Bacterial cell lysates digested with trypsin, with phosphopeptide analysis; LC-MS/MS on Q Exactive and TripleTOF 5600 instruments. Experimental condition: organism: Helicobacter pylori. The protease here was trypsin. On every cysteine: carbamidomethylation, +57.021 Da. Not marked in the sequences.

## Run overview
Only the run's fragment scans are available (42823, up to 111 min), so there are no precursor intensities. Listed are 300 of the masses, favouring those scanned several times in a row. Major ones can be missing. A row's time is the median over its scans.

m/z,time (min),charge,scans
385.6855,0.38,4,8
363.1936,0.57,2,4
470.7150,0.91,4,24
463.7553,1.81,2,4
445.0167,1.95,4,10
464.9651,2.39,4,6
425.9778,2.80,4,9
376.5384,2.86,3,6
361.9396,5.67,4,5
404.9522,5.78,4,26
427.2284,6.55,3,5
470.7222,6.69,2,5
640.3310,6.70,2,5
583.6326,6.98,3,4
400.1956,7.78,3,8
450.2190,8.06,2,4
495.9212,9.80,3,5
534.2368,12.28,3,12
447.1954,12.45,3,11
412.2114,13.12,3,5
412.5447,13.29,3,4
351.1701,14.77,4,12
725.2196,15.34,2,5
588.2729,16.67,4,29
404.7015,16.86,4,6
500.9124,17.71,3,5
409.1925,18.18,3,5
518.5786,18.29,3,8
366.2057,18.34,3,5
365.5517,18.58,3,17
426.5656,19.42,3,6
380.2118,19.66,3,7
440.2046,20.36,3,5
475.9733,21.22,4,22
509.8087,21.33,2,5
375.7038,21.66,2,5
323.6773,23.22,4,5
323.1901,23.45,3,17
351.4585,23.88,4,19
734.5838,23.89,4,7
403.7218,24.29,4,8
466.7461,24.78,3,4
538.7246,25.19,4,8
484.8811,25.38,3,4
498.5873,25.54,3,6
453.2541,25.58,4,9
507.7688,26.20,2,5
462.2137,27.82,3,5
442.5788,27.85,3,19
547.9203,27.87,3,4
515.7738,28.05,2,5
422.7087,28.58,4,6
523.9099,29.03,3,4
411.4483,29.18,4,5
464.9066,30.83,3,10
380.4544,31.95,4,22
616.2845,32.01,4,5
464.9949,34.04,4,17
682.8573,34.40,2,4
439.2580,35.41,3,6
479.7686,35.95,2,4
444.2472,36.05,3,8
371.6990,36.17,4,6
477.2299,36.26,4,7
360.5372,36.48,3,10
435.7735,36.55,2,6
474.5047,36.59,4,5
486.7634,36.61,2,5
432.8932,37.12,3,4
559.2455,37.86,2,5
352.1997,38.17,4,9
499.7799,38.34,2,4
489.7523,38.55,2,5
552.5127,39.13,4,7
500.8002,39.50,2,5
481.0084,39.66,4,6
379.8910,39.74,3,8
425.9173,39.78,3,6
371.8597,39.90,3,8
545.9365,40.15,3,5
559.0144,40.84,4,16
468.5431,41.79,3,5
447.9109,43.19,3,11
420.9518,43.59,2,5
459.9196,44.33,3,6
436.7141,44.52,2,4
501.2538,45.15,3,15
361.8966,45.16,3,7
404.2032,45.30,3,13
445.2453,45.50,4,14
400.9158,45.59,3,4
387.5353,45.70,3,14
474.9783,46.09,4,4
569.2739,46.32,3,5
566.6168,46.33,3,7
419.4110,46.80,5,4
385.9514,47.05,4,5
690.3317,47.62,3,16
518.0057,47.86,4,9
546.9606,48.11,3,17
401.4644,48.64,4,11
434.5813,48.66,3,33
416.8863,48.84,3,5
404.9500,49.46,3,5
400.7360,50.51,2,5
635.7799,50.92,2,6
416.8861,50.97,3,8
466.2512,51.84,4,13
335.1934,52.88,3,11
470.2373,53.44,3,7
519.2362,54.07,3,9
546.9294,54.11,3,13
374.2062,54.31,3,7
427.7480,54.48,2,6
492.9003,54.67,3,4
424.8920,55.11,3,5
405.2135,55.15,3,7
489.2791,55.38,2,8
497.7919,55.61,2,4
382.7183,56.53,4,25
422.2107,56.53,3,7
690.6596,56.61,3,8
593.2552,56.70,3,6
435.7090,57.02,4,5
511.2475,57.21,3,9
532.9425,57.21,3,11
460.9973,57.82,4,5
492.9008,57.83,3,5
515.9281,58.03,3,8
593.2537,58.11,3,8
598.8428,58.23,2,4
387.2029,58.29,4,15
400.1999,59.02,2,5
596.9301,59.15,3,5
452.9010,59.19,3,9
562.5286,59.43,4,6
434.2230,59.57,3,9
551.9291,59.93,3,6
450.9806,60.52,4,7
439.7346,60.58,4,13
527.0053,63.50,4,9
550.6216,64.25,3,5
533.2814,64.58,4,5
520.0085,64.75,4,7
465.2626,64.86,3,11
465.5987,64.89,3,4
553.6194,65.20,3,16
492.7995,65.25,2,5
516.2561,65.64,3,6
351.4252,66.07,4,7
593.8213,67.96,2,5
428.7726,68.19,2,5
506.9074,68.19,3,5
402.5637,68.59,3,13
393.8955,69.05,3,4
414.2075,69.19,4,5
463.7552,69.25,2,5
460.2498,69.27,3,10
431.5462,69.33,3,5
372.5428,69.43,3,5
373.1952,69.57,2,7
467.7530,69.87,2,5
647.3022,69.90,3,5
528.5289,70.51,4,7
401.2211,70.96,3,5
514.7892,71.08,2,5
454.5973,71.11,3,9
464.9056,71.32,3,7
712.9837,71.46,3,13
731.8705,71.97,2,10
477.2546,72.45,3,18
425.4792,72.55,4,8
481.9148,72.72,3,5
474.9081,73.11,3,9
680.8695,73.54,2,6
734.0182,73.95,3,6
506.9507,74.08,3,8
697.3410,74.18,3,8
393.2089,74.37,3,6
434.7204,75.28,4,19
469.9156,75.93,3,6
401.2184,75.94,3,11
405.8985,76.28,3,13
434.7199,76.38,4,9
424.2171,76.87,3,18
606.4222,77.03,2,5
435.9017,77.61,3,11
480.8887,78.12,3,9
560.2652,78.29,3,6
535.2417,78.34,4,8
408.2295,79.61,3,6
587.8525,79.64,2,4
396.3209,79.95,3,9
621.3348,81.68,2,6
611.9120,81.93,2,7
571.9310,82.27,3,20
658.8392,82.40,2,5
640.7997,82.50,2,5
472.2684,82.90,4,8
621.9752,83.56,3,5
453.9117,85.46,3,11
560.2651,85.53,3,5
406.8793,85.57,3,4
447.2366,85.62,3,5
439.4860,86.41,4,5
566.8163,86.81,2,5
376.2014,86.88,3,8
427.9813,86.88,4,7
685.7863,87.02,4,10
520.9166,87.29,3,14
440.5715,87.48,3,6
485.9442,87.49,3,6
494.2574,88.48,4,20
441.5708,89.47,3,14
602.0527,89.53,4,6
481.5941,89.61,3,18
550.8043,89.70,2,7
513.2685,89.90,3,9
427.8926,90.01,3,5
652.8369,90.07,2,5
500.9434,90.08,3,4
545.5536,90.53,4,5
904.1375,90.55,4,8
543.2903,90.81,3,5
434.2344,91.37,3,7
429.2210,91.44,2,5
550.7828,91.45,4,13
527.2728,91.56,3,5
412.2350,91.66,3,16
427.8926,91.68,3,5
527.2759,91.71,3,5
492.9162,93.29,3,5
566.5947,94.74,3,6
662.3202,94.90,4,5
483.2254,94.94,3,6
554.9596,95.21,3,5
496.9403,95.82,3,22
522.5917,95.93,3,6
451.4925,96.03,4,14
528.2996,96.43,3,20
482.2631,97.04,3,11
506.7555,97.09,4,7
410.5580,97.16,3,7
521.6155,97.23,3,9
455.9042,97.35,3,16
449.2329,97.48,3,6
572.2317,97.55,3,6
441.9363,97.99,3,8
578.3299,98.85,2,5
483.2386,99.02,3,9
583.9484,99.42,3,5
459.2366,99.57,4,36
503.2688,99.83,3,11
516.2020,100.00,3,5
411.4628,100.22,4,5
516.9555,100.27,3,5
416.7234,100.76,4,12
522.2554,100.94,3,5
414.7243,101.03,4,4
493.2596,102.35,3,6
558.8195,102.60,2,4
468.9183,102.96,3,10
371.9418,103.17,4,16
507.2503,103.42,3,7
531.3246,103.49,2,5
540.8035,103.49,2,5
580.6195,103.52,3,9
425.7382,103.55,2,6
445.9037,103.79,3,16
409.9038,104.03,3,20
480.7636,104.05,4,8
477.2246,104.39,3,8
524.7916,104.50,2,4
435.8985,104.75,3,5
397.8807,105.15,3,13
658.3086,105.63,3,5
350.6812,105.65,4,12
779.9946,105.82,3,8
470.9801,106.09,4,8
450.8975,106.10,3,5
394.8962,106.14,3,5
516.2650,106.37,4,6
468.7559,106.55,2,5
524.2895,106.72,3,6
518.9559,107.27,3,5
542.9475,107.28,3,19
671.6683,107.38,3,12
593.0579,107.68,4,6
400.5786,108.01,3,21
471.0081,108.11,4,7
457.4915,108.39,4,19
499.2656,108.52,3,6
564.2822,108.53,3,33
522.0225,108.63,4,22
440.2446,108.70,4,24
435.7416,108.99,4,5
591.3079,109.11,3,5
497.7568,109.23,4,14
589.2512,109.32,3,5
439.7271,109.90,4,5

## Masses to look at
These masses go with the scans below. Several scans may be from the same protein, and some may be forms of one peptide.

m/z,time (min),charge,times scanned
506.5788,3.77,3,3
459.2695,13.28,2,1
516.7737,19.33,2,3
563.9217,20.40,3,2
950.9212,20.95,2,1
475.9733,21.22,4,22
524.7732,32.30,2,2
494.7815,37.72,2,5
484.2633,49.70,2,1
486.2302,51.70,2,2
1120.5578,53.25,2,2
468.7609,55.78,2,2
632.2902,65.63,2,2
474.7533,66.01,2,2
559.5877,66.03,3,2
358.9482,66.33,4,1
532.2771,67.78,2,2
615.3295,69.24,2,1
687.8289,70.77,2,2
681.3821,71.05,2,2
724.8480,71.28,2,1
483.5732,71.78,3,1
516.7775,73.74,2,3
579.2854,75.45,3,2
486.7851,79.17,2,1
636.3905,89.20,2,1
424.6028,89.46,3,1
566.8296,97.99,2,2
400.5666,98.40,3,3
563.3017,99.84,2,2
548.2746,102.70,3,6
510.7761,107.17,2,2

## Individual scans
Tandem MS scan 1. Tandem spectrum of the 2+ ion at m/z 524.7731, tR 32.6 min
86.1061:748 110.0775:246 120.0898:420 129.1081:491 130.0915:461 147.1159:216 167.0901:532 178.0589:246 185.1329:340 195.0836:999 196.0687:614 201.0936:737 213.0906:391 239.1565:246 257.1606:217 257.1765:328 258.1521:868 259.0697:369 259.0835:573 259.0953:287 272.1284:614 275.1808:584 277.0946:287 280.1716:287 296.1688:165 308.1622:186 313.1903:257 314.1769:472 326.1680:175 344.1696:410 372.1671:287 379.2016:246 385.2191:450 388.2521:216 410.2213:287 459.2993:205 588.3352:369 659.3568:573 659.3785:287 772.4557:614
Candidates, best first: {"EM[+15.9949]IAEAIQK": 0.60, "EM[+15.9949]LAEAIQK": 0.30}
Mass alone cannot separate the I and L versions.
Protein: ATP F0F1 synthase subunit B (HGK51_05410, A0ABD7CD05)
Ions assigned, taking the likeliest candidate: y2-H2O at 257.16 | b2-H2O at 259.07 | y3 at 388.25 | y4 at 459.30 | y5 at 588.34 | y6 at 659.38 | y7 at 772.46

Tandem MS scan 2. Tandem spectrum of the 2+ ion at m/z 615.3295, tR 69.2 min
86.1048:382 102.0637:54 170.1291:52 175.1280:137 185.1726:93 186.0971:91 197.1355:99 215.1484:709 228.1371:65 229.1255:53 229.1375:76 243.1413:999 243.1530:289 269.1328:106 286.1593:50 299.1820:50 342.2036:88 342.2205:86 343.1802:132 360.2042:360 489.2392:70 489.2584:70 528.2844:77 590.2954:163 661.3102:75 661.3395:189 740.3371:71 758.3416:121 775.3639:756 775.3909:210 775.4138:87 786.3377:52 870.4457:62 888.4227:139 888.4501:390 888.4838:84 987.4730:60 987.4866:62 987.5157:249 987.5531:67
Candidates, best first: {"LEVINATEGGAR": 0.99}
Protein: Motility associated factor glycosyltransferase family protein (F7218_01795, A0A7K1NYX0)
Ions assigned: y2-NH3 at 229.13 | b3 at 342.20 | y4 at 360.20 | y5 at 489.24 | y6 at 590.30 | y7 at 661.34 | y8-NH3 at 758.34 | y8 at 775.36 | b8 at 870.45 | y9 at 888.45 | y10 at 987.52

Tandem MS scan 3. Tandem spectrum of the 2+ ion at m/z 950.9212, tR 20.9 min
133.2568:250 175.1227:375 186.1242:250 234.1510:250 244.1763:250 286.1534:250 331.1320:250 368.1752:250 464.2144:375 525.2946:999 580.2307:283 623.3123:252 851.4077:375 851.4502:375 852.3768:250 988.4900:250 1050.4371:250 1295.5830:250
Candidates, best first: {"KGEYQFCHPNDHVNR": 0.90}
Protein: Aspartate ammonia-lyase (aspA, P56149)
Ions assigned: y1 at 175.12 | b2 at 186.12 | y4 at 525.29 | y7 at 851.41 | y8 at 988.49 | b8 at 1050.44 | y10 at 1295.58

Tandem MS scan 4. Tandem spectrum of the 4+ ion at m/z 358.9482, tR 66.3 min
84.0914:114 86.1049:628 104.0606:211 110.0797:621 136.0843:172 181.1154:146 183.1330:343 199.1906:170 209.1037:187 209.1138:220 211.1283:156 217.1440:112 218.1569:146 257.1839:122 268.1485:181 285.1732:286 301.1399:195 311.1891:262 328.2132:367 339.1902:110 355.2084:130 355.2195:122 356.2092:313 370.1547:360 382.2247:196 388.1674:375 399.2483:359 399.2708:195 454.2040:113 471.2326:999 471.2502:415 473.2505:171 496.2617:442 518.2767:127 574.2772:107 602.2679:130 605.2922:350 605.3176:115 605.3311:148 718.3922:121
Candidates, best first: {"RAGADMIISYHAK": 0.99}
Protein: Delta-aminolevulinic acid dehydratase (hemB, P56074)
Ions assigned: a4 at 328.21 | y3 at 355.21 | b4 at 356.21 | b5-NH3 at 454.20 | b5 at 471.23 | y8-NH3 2+ at 473.25 | y4 at 518.28 | a6 at 574.28 | b6 at 602.27 | y5 at 605.29 | y6 at 718.39

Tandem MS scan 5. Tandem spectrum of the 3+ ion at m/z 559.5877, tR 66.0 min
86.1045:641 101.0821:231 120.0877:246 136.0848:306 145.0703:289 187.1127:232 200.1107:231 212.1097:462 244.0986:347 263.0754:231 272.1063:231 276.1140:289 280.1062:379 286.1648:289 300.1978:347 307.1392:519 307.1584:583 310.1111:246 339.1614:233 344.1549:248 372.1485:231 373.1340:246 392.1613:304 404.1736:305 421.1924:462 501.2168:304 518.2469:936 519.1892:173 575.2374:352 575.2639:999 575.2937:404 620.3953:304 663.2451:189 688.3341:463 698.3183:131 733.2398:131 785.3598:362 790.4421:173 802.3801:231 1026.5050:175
Candidates, best first: {"GDAQDM[+15.9949]QLNIGPNCK": 0.99}
Protein: Urease accessory protein UreH (ureH, Q9ZMZ8)
Ions assigned: y2 at 307.14 | a4 at 344.15 | b4 at 372.15 | y3 at 421.19 | y4-NH3 at 501.22 | y4 at 518.25 | y5 at 575.26 | y6 at 688.33 | y7-NH3 at 785.36 | y7 at 802.38 | y9-NH3 at 1026.51

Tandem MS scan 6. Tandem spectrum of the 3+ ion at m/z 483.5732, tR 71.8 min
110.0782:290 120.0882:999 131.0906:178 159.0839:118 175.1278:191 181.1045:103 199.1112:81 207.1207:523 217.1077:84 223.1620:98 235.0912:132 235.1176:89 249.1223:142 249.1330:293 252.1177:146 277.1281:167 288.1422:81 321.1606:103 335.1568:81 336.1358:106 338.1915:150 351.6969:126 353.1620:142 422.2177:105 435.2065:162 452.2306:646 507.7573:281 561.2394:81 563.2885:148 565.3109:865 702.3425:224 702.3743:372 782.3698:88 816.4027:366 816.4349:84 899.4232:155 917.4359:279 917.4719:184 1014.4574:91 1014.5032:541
Candidates, best first: {"ASFEPTNHINYR": 0.99}
Protein: carbonic anhydrase (BB451_03625, A0AB73RCJ5)
Ions assigned: y2-NH3 at 321.16 | y3-NH3 at 435.21 | y3 at 452.23 | y8 2+ at 507.76 | y4 at 565.31 | y5 at 702.37 | y6 at 816.40 | y7 at 917.47 | y8 at 1014.50

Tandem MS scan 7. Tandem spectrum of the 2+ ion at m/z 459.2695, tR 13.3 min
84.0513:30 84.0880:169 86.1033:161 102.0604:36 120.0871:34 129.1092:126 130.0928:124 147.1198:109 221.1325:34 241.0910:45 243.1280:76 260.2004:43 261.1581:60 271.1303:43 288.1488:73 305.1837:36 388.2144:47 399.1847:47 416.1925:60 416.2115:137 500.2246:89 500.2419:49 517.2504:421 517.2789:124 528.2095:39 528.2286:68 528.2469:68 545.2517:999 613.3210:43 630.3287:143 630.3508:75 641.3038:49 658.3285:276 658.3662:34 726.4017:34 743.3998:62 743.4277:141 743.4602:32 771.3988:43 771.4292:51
Candidates, best first: {"RMQEILK": 0.90}
Protein: Chaperone protein ClpB (clpB, P71404)
Ions assigned: y2 at 260.20 | b2 at 288.15 | a3 at 388.21 | b3-NH3 at 399.18 | b3 at 416.21 | b4-NH3 at 528.23 | b4 at 545.25 | b5-NH3 at 641.30 | b5 at 658.33 | y6-H2O at 743.40 | a6 at 743.43 | b6 at 771.43

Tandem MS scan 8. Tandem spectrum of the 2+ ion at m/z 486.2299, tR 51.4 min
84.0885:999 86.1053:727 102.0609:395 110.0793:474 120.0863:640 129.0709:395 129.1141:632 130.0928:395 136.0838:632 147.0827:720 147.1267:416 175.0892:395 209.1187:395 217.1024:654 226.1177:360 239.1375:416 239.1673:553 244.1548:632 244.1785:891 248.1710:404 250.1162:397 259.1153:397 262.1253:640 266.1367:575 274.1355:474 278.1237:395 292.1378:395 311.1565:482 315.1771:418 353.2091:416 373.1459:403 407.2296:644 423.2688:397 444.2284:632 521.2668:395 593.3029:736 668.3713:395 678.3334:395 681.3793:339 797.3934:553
Candidates, best first: {"SSEFNYPK": 0.90}
Protein: Outer membrane protein (AM496_06810, A0ABD4B4A8)
Ions assigned: y3 at 407.23 | y4 at 521.27 | y6 at 797.39

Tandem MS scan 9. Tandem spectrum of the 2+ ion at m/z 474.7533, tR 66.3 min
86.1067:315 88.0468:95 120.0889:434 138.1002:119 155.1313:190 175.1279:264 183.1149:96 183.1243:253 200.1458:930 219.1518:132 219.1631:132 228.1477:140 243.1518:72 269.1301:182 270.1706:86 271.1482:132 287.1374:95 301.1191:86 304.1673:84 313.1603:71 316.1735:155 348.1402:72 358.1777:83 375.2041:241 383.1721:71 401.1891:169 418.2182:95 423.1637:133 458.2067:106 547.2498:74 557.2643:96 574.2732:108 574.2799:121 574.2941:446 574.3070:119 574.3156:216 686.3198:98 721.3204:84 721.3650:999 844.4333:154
Candidates, best first: {"NLFVGNER": 0.85}
Protein: Phosphatidylserine decarboxylase proenzyme (psd, A0A2T6SRH6)
Ions assigned: y2-NH3 at 287.14 | y2 at 304.17 | b3-NH3 at 358.18 | b3 at 375.20 | y4-NH3 at 458.21 | y5-NH3 at 557.26 | y5 at 574.29 | y6 at 721.37

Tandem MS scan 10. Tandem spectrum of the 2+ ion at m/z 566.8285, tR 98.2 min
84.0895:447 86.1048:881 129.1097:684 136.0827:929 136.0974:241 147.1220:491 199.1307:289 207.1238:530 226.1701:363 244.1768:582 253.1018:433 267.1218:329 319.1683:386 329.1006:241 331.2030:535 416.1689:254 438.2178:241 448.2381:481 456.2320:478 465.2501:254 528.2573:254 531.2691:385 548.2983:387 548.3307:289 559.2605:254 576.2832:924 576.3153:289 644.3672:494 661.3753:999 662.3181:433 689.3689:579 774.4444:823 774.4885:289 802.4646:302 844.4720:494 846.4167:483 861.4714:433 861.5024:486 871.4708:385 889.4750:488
Candidates, best first: {"RSFGQLLSPK": 0.99}
Protein: Ni/Fe-hydrogenase, b-type cytochrome subunit (cybH, A0AB37V0Z9)
Ions assigned: y3 at 331.20 | b4 at 448.24 | a5 at 548.30 | b5-NH3 at 559.26 | b5 at 576.28 | a6 at 661.38 | b6 at 689.37 | b7 at 802.46 | b8-H2O at 871.47 | b8 at 889.48

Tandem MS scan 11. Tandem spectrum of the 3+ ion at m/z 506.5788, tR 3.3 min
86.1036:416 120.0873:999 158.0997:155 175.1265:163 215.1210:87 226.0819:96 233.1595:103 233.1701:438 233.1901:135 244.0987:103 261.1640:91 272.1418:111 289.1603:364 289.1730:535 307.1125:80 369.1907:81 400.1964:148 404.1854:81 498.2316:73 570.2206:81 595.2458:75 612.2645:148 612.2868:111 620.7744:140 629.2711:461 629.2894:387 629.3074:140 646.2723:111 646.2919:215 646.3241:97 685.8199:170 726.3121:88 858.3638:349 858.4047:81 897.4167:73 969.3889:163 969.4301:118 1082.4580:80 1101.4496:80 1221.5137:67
Candidates, best first: {"FINERPDNQDGGR": 0.99}
Protein: TonB-dependent receptor family protein (F7218_04630, A0A7K1P0Z6)
Ions assigned: a2 at 233.16 | b2 at 261.16 | y3 at 289.16 | y4 at 404.19 | ERPD internal at 498.23 | y11-NH3 2+ at 620.77 | y6-NH3 at 629.27 | y11 2+ at 629.29 | y6 at 646.29 | y12 2+ at 685.82 | y8 at 858.36 | b8-NH3 at 969.43

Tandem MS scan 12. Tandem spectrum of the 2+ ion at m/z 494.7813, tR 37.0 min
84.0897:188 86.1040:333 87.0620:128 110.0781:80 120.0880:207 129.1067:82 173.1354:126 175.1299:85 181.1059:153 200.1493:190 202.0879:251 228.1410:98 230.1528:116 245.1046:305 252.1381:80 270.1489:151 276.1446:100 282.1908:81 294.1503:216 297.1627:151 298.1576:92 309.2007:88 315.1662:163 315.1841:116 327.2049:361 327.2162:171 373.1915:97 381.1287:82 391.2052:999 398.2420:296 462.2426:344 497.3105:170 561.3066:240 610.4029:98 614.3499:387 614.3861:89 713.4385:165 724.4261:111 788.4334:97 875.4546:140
Candidates, best first: {"LSNLVAPM[+15.9949]K": 0.99}
Protein: Aspartate ammonia-lyase (aspA, P56149)
Ions assigned: y2 at 294.15 | b3 at 315.17 | y3-CH4SO at 327.20 | y3-H2O at 373.19 | y3 at 391.21 | y4-CH4SO at 398.24 | y4 at 462.24 | y5-CH4SO at 497.31 | y5 at 561.31 | y7 at 788.43 | y8 at 875.45

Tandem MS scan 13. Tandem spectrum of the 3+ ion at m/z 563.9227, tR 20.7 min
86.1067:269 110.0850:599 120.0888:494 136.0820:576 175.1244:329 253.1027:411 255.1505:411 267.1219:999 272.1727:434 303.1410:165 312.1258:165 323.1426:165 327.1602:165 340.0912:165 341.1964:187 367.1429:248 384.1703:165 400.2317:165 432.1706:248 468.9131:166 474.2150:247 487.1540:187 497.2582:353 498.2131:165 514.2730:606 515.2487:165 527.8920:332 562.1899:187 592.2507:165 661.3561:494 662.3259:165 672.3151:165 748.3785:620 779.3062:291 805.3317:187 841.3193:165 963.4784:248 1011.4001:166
Candidates, best first: not identified

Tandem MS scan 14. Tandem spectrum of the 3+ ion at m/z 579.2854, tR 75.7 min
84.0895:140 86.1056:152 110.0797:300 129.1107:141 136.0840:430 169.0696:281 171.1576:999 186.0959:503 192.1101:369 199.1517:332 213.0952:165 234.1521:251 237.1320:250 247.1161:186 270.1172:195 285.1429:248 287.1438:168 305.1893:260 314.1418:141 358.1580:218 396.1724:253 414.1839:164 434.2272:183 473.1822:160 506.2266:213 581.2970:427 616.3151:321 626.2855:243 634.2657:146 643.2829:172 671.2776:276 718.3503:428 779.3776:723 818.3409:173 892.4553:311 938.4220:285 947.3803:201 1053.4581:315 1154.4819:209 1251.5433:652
Candidates, best first: {"VVGQTPTDGYHFEASK": 0.90}
Protein: Flavodoxin (fldA, Q9ZK53)
Ions assigned: y4 at 434.23 | y5 at 581.30 | y11 2+ at 626.29 | PTDGYH internal at 671.28 | y6 at 718.35 | y8 at 938.42 | y9 at 1053.46 | y11 at 1251.54

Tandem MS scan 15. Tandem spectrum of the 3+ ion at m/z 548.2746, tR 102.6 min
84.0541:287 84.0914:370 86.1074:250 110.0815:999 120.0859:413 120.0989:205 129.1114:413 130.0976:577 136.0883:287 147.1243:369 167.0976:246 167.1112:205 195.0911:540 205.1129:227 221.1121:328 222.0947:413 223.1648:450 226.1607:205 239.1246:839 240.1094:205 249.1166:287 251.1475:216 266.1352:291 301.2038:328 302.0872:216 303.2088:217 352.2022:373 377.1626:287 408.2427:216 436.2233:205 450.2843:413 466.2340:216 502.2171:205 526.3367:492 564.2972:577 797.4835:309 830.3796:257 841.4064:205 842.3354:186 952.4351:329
Candidates, best first: {"THIGQHQEFDFGVK": 0.60}
Protein: Outer membrane protein (AM496_06810, A0ABD4B4A8), if the peptide is right
Ions assigned: b4 2+ at 205.11 | b3 at 352.20 | y7 at 841.41 | y8-NH3 at 952.44

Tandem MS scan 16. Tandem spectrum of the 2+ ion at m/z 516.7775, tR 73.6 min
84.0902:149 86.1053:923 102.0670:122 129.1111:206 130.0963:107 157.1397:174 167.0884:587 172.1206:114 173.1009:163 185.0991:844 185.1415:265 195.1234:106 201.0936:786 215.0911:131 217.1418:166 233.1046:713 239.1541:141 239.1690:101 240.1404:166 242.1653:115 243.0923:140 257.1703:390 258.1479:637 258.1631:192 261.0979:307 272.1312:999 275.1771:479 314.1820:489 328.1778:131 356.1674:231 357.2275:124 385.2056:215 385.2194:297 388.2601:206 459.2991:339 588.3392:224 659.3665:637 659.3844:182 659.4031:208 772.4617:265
Candidates, best first: {"EMIAEAIQK": 0.65, "EMLAEAIQK": 0.35}
Mass alone cannot separate the I and L versions.
Protein: ATP F0F1 synthase subunit B (HGK51_05410, A0ABD7CD05)
Ions assigned, taking the likeliest candidate: y2-NH3 at 258.15 | y2 at 275.18 | b3-H2O at 356.17 | y3 at 388.26 | y4 at 459.30 | y5 at 588.34 | y6 at 659.37 | y7 at 772.46

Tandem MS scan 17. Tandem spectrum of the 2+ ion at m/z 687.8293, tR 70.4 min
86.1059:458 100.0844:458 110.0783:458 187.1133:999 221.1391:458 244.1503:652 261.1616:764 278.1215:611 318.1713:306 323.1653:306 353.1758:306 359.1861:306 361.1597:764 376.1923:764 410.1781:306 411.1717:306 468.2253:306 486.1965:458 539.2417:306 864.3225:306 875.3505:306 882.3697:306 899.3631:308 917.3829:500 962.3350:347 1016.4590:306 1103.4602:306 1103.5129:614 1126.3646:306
Candidates, best first: {"ATVSVNYTYDNK": 0.90}
Protein: Lipoprotein (HPATCC43504_00154, A0AAD1DAB6)
Ions assigned: b4 at 359.19 | y4 at 539.24 | y7-H2O at 899.36 | y7 at 917.38 | y8 at 1016.46 | y9 at 1103.51

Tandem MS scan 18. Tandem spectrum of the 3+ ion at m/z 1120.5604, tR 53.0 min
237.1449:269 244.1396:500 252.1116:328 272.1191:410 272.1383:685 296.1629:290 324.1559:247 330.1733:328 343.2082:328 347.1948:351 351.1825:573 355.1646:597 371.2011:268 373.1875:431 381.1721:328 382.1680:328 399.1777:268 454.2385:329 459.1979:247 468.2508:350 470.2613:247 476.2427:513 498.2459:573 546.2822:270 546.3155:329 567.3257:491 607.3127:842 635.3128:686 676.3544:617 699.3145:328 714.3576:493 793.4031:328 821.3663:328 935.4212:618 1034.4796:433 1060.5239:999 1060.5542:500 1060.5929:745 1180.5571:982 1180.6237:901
Candidates, best first: unknown

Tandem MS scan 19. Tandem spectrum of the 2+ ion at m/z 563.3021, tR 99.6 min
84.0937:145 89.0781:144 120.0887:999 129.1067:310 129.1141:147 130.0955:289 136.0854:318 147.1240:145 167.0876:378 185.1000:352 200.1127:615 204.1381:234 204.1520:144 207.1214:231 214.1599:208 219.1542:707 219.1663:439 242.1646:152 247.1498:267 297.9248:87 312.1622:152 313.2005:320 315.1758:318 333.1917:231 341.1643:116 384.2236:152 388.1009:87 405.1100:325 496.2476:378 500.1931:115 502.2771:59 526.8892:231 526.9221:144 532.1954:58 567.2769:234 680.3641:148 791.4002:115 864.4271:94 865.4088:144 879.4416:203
Candidates, best first: {"FVAQIAYEGK": 0.90}
Protein: Lipoprotein (HPATCC43504_00154, A0AAD1DAB6)
Ions assigned: y2 at 204.14 | y4 at 496.25 | y5 at 567.28 | y6 at 680.36 | y7-NH3 at 791.40 | y8 at 879.44

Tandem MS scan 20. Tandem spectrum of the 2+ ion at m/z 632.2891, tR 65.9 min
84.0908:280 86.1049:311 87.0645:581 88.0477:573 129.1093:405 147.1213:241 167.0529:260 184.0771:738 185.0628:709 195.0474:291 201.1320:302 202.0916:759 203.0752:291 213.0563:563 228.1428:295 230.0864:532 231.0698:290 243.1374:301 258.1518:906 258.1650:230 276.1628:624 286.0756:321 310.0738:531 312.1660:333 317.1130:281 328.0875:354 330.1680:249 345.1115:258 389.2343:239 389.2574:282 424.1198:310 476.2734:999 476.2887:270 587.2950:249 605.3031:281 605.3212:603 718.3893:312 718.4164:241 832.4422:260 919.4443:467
Candidates, best first: {"NDDSNLESLEK": 0.99}
Protein: Chaperone protein ClpB (clpB, P71404)
Ions assigned: a3 at 317.11 | y3 at 389.23 | y4 at 476.27 | y5-H2O at 587.30 | y5 at 605.32 | y6 at 718.39 | y7 at 832.44

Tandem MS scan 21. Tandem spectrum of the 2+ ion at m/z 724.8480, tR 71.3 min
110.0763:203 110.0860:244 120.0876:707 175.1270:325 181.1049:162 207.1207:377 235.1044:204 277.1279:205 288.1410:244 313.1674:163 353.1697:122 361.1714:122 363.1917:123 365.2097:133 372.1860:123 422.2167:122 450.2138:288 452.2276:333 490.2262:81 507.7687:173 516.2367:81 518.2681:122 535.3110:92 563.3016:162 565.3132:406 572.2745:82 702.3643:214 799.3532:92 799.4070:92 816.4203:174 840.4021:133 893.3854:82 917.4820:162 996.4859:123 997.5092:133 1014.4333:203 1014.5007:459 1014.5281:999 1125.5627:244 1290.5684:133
Same neutral mass as scan 6, at another charge and at about the same time. Recurring here: that scan's y3, y4, y5, y6, y8 and y8 2+.
Candidates, best first: {"ASFEPTNHINYR": 0.99}
Protein: carbonic anhydrase (BB451_03625, A0AB73RCJ5)
Ions assigned: b3-H2O at 288.14 | PTNH internal at 450.21 | y3 at 452.23 | b9-H2O 2+ at 490.23 | y8 2+ at 507.77 | y4 at 565.31 | y9 2+ at 572.27 | y5 at 702.36 | y6 at 816.42 | y8-H2O at 996.49 | y8-NH3 at 997.51 | y8 at 1014.50 | y9-H2O at 1125.56

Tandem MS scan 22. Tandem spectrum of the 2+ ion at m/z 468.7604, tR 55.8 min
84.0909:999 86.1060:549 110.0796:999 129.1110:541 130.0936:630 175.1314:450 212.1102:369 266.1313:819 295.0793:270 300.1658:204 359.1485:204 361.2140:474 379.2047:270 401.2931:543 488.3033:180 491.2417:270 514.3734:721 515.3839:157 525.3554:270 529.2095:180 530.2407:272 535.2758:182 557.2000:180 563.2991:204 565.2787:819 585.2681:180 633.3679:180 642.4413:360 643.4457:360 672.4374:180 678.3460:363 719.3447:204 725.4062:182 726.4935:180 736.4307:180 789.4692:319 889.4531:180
Candidates, best first: {"M[+15.9949]M[+15.9949]QILIR": 0.99}
Protein: Chaperone protein ClpB (clpB, P71404)
Ions assigned: b2 at 295.08 | y3 at 401.29 | y4 at 514.37 | y6 at 789.47

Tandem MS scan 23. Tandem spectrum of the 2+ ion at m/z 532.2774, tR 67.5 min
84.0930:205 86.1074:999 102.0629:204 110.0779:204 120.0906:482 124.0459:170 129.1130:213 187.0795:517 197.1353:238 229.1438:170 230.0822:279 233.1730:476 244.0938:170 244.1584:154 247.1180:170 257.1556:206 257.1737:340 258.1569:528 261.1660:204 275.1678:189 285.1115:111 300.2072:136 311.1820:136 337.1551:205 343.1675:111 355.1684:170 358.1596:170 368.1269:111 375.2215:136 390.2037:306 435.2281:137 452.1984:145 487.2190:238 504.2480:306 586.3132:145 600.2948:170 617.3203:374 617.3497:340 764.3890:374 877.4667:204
Candidates, best first: {"GEIFINDQK": 0.99}
Protein: ABC transporter ATP-binding protein (HG562_02060, A0AAE7PEM3)
Ions assigned: y2 at 275.17 | y3 at 390.20 | y4-NH3 at 487.22 | y4 at 504.25 | y5-NH3 at 600.29 | y5 at 617.32 | y6 at 764.39 | y7 at 877.47

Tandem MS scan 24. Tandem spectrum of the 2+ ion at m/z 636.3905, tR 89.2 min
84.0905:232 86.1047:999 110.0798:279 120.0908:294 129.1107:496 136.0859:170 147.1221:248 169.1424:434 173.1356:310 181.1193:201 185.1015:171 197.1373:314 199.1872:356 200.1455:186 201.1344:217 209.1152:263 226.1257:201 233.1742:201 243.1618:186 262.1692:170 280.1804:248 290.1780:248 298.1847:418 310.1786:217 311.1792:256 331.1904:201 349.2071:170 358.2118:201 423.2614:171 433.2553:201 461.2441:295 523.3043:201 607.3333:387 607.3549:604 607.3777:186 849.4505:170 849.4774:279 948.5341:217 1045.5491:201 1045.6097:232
Candidates, best first: {"LLPVNKPSLYK": 0.99}
Protein: a variant or close relative of Phosphatidylserine decarboxylase proenzyme (psd, A0A2T6SRH6)
Ions assigned: y2 at 310.18 | y3 at 423.26 | y9 2+ at 523.30 | y5 at 607.35 | y7 at 849.48 | y8 at 948.53 | y9 at 1045.61

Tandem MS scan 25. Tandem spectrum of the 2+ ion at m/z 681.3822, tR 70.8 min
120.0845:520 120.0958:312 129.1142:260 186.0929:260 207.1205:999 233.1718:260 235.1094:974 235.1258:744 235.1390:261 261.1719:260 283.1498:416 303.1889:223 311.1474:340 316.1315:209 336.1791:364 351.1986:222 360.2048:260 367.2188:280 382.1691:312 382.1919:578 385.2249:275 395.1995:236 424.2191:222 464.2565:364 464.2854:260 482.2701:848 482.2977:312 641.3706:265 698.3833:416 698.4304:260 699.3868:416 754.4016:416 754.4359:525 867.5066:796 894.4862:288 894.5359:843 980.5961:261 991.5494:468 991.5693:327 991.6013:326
Candidates, best first: {"AYFLISGKPHTK": 0.90}
Protein: Ni/Fe-hydrogenase, b-type cytochrome subunit (cybH, A0AB37V0Z9)
Ions assigned: b2 at 235.11 | b3 at 382.17 | y3 at 385.22 | y4-H2O at 464.26 | y4 at 482.27 | y8 at 867.51 | y9 at 980.60

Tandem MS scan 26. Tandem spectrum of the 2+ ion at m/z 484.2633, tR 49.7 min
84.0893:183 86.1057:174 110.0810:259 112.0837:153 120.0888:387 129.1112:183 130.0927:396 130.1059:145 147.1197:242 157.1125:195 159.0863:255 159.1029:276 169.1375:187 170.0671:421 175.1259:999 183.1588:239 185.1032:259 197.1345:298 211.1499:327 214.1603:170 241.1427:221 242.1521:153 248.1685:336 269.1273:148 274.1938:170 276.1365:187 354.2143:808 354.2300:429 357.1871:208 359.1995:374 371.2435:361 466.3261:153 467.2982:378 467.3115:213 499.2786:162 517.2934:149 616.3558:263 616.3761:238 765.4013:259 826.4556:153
Candidates, best first: {"TTGAFLETK": 0.45}
Protein: Outer membrane protein (AM496_06810, A0ABD4B4A8), if the peptide is right
Ions assigned: y3-H2O at 359.20 | y7 at 765.40

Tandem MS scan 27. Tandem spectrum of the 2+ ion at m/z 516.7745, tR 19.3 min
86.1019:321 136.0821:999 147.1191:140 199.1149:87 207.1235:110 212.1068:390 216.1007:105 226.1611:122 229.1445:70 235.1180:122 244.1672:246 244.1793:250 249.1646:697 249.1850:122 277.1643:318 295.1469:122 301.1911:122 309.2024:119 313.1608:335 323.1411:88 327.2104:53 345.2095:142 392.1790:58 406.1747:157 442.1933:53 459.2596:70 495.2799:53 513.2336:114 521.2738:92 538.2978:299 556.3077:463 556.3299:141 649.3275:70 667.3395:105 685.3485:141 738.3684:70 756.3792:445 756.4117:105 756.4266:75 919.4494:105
Candidates, best first: {"LYAEPNTPK": 0.99}
Protein: Transcription antitermination protein NusB (nusB, O24853)
Ions assigned: y2 at 244.17 | a2 at 249.16 | y3 at 345.21 | EPNT internal at 442.19 | y4 at 459.26 | y5-H2O at 538.30 | y5 at 556.31 | y6-H2O at 667.34 | y6 at 685.35 | y7-H2O at 738.37 | y7 at 756.38 | y8 at 919.45

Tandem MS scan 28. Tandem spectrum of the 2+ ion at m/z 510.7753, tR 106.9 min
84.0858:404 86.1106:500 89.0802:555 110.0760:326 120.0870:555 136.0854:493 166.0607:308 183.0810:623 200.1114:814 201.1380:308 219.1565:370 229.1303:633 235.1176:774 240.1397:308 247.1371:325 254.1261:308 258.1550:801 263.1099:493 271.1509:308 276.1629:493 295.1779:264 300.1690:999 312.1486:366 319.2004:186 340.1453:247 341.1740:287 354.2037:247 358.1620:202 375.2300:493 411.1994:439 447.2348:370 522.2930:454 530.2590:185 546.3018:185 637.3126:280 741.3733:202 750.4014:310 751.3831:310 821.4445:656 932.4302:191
Candidates, best first: {"AQALDFVEK": 0.90}
Protein: ABC transporter ATP-binding protein (HG562_02060, A0AAE7PEM3)
Ions assigned: y3 at 375.23 | y4 at 522.29 | y5 at 637.31 | y6 at 750.40 | y7 at 821.44

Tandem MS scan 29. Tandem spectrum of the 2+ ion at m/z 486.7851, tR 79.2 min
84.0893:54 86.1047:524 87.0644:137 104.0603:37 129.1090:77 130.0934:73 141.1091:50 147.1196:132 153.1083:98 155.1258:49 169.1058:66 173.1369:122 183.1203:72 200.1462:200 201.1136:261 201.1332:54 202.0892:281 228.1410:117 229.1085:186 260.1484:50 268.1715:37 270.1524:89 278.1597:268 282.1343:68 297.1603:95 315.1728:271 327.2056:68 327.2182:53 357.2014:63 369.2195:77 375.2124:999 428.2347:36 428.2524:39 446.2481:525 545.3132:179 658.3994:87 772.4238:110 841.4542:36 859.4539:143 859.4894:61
Against scan 12, the neutral mass is about 15.99 Da lighter. Moved by the same mass: scan 12's y3 to 375.21, y4 to 446.25, y5 to 545.31, y7 to 772.42, y8 to 859.45.
Candidates, best first: {"LSNLVAPMK": 0.99}
Protein: Aspartate ammonia-lyase (aspA, P56149)
Ions assigned: b3-H2O at 297.16 | NLV internal at 327.21 | y3 at 375.21 | y4-H2O at 428.23 | b4 at 428.25 | y4 at 446.25 | y5 at 545.31 | y6 at 658.40 | y7 at 772.42 | y8-H2O at 841.45 | y8 at 859.45

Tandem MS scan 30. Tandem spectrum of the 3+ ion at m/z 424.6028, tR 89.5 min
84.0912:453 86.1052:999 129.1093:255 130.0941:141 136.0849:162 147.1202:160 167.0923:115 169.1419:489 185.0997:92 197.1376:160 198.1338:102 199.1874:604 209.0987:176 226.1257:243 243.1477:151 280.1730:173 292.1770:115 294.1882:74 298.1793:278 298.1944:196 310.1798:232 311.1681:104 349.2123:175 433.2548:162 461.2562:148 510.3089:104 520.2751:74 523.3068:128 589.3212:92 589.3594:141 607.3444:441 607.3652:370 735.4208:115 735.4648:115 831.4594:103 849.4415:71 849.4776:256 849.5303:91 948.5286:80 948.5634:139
Same neutral mass as scan 24, at another charge and at about the same time. The peaks in common include that scan's y2, y5, y7 and y9 2+.
Candidates, best first: {"LLPVNKPSLYK": 0.99}
Protein: a variant or close relative of Phosphatidylserine decarboxylase proenzyme (psd, A0A2T6SRH6)
Ions assigned: y2 at 310.18 | y9 2+ at 523.31 | y5 at 607.34 | y7-H2O at 831.46 | y7 at 849.48 | b8 at 849.53 | y8 at 948.56

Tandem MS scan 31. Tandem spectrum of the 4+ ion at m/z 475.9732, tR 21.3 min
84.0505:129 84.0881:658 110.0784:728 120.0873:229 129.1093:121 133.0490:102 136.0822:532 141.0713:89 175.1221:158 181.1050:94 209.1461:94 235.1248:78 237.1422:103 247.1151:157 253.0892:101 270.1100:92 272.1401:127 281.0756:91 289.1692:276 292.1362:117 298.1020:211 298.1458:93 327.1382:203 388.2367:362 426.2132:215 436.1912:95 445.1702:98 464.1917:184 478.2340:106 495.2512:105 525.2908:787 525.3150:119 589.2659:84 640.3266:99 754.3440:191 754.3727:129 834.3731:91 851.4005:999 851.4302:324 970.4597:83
Same neutral mass as scan 3, at another charge and at about the same time. Shared peaks include that scan's y1, y4 and y7.
Candidates, best first: {"KGEYQFCHPNDHVNR": 0.99}
Protein: Aspartate ammonia-lyase (aspA, P56149)
Ions assigned: y1 at 175.12 | y2-NH3 at 272.14 | y2 at 289.17 | b3-NH3 at 298.15 | y3 at 388.24 | y7 2+ at 426.21 | FCH internal at 445.17 | HPND internal at 464.19 | b4 at 478.23 | y4 at 525.29 | b5-NH3 at 589.27 | y5 at 640.33 | y6 at 754.37 | y7-NH3 at 834.37 | y7 at 851.40 | y8-H2O at 970.46

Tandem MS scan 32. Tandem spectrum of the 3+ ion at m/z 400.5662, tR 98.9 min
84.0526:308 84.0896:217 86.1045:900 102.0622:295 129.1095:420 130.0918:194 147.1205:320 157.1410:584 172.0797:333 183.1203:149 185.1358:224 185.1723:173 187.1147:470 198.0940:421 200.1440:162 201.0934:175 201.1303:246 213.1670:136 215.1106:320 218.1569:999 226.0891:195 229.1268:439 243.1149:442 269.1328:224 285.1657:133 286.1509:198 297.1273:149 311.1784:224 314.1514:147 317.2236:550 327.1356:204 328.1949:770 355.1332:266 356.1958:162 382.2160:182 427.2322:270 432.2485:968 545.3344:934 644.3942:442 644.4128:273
Candidates, best first: {"AIGNAEVIDVAK": 0.99}
Protein: Flavodoxin (fldA, Q9ZK53)
Ions assigned: y3 at 317.22 | b4 at 356.20 | b5 at 427.23 | y4 at 432.25 | y5 at 545.33 | y6 at 644.39

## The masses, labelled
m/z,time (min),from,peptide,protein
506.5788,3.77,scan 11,FINERPDNQDGGR,TonB-dependent receptor family protein (A0A7K1P0Z6)
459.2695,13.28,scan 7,RMQEILK,clpB
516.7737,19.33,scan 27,LYAEPNTPK,nusB
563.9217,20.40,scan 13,unknown,-
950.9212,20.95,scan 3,KGEYQFCHPNDHVNR,aspA
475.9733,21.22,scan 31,KGEYQFCHPNDHVNR,aspA
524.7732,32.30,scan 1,EM[+15.9949]IAEAIQK (I or L uncertain),ATP F0F1 synthase subunit B (A0ABD7CD05)
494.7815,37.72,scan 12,LSNLVAPM[+15.9949]K,aspA
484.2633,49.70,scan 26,TTGAFLETK (only a guess),"Outer membrane protein (A0ABD4B4A8), if the peptide is right"
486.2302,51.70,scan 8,SSEFNYPK,Outer membrane protein (A0ABD4B4A8)
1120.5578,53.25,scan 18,unknown,-
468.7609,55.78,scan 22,M[+15.9949]M[+15.9949]QILIR,clpB
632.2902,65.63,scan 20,NDDSNLESLEK,clpB
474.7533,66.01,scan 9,NLFVGNER,psd
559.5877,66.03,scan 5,GDAQDM[+15.9949]QLNIGPNCK,ureH
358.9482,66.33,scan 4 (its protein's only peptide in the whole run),RAGADMIISYHAK,hemB (rests on one peptide)
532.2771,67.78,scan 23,GEIFINDQK,ABC transporter ATP-binding protein (A0AAE7PEM3)
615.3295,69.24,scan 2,LEVINATEGGAR,Motility associated factor glycosyltransferase family protein (A0A7K1NYX0)
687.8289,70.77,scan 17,ATVSVNYTYDNK,Lipoprotein (A0AAD1DAB6)
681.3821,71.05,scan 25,AYFLISGKPHTK,cybH
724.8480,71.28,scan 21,ASFEPTNHINYR,carbonic anhydrase (A0AB73RCJ5)
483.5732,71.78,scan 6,ASFEPTNHINYR,carbonic anhydrase (A0AB73RCJ5)
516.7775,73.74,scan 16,EMIAEAIQK (I or L uncertain),ATP F0F1 synthase subunit B (A0ABD7CD05)
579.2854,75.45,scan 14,VVGQTPTDGYHFEASK,fldA
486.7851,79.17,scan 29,LSNLVAPMK,aspA
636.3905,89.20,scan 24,LLPVNKPSLYK,a variant or close relative of psd
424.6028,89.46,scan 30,LLPVNKPSLYK,a variant or close relative of psd
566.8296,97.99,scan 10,RSFGQLLSPK,cybH
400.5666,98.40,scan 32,AIGNAEVIDVAK,fldA
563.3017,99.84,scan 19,FVAQIAYEGK,Lipoprotein (A0AAD1DAB6)
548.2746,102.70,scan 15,THIGQHQEFDFGVK (uncertain),"Outer membrane protein (A0ABD4B4A8), if the peptide is right"
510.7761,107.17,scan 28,AQALDFVEK,ABC transporter ATP-binding protein (A0AAE7PEM3)

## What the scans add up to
- Scans 3, 12, 29 and 31: 2 peptides of Aspartate ammonia-lyase (aspA, P56149). These scans cover residues 121-135 and 155-163 of its 468 residues.
- Scans 7, 20 and 22: 3 peptides of Chaperone protein ClpB (clpB, P71404). These scans cover residues 151-161, 188-194 and 437-443 of its 856 residues.
- Scans 9, 24 and 30: 2 peptides of Phosphatidylserine decarboxylase proenzyme (psd, A0A2T6SRH6) or of its close relatives.
- Scans 10 and 25: 2 peptides of Ni/Fe-hydrogenase, b-type cytochrome subunit (cybH, A0AB37V0Z9). These scans cover residues 92-101 and 109-120 of its 224 residues.
- Scans 14 and 32: 2 peptides of Flavodoxin (fldA, Q9ZK53). These scans cover residues 25-36 and 112-127 of its 164 residues.
- Scans 17 and 19: 2 peptides of Lipoprotein (HPATCC43504_00154, A0AAD1DAB6). These scans cover residues 120-131 and 175-184 of its 189 residues.
- Scans 23 and 28: 2 peptides of ABC transporter ATP-binding protein (HG562_02060, A0AAE7PEM3). These scans cover residues 392-400 and 449-457 of its 551 residues.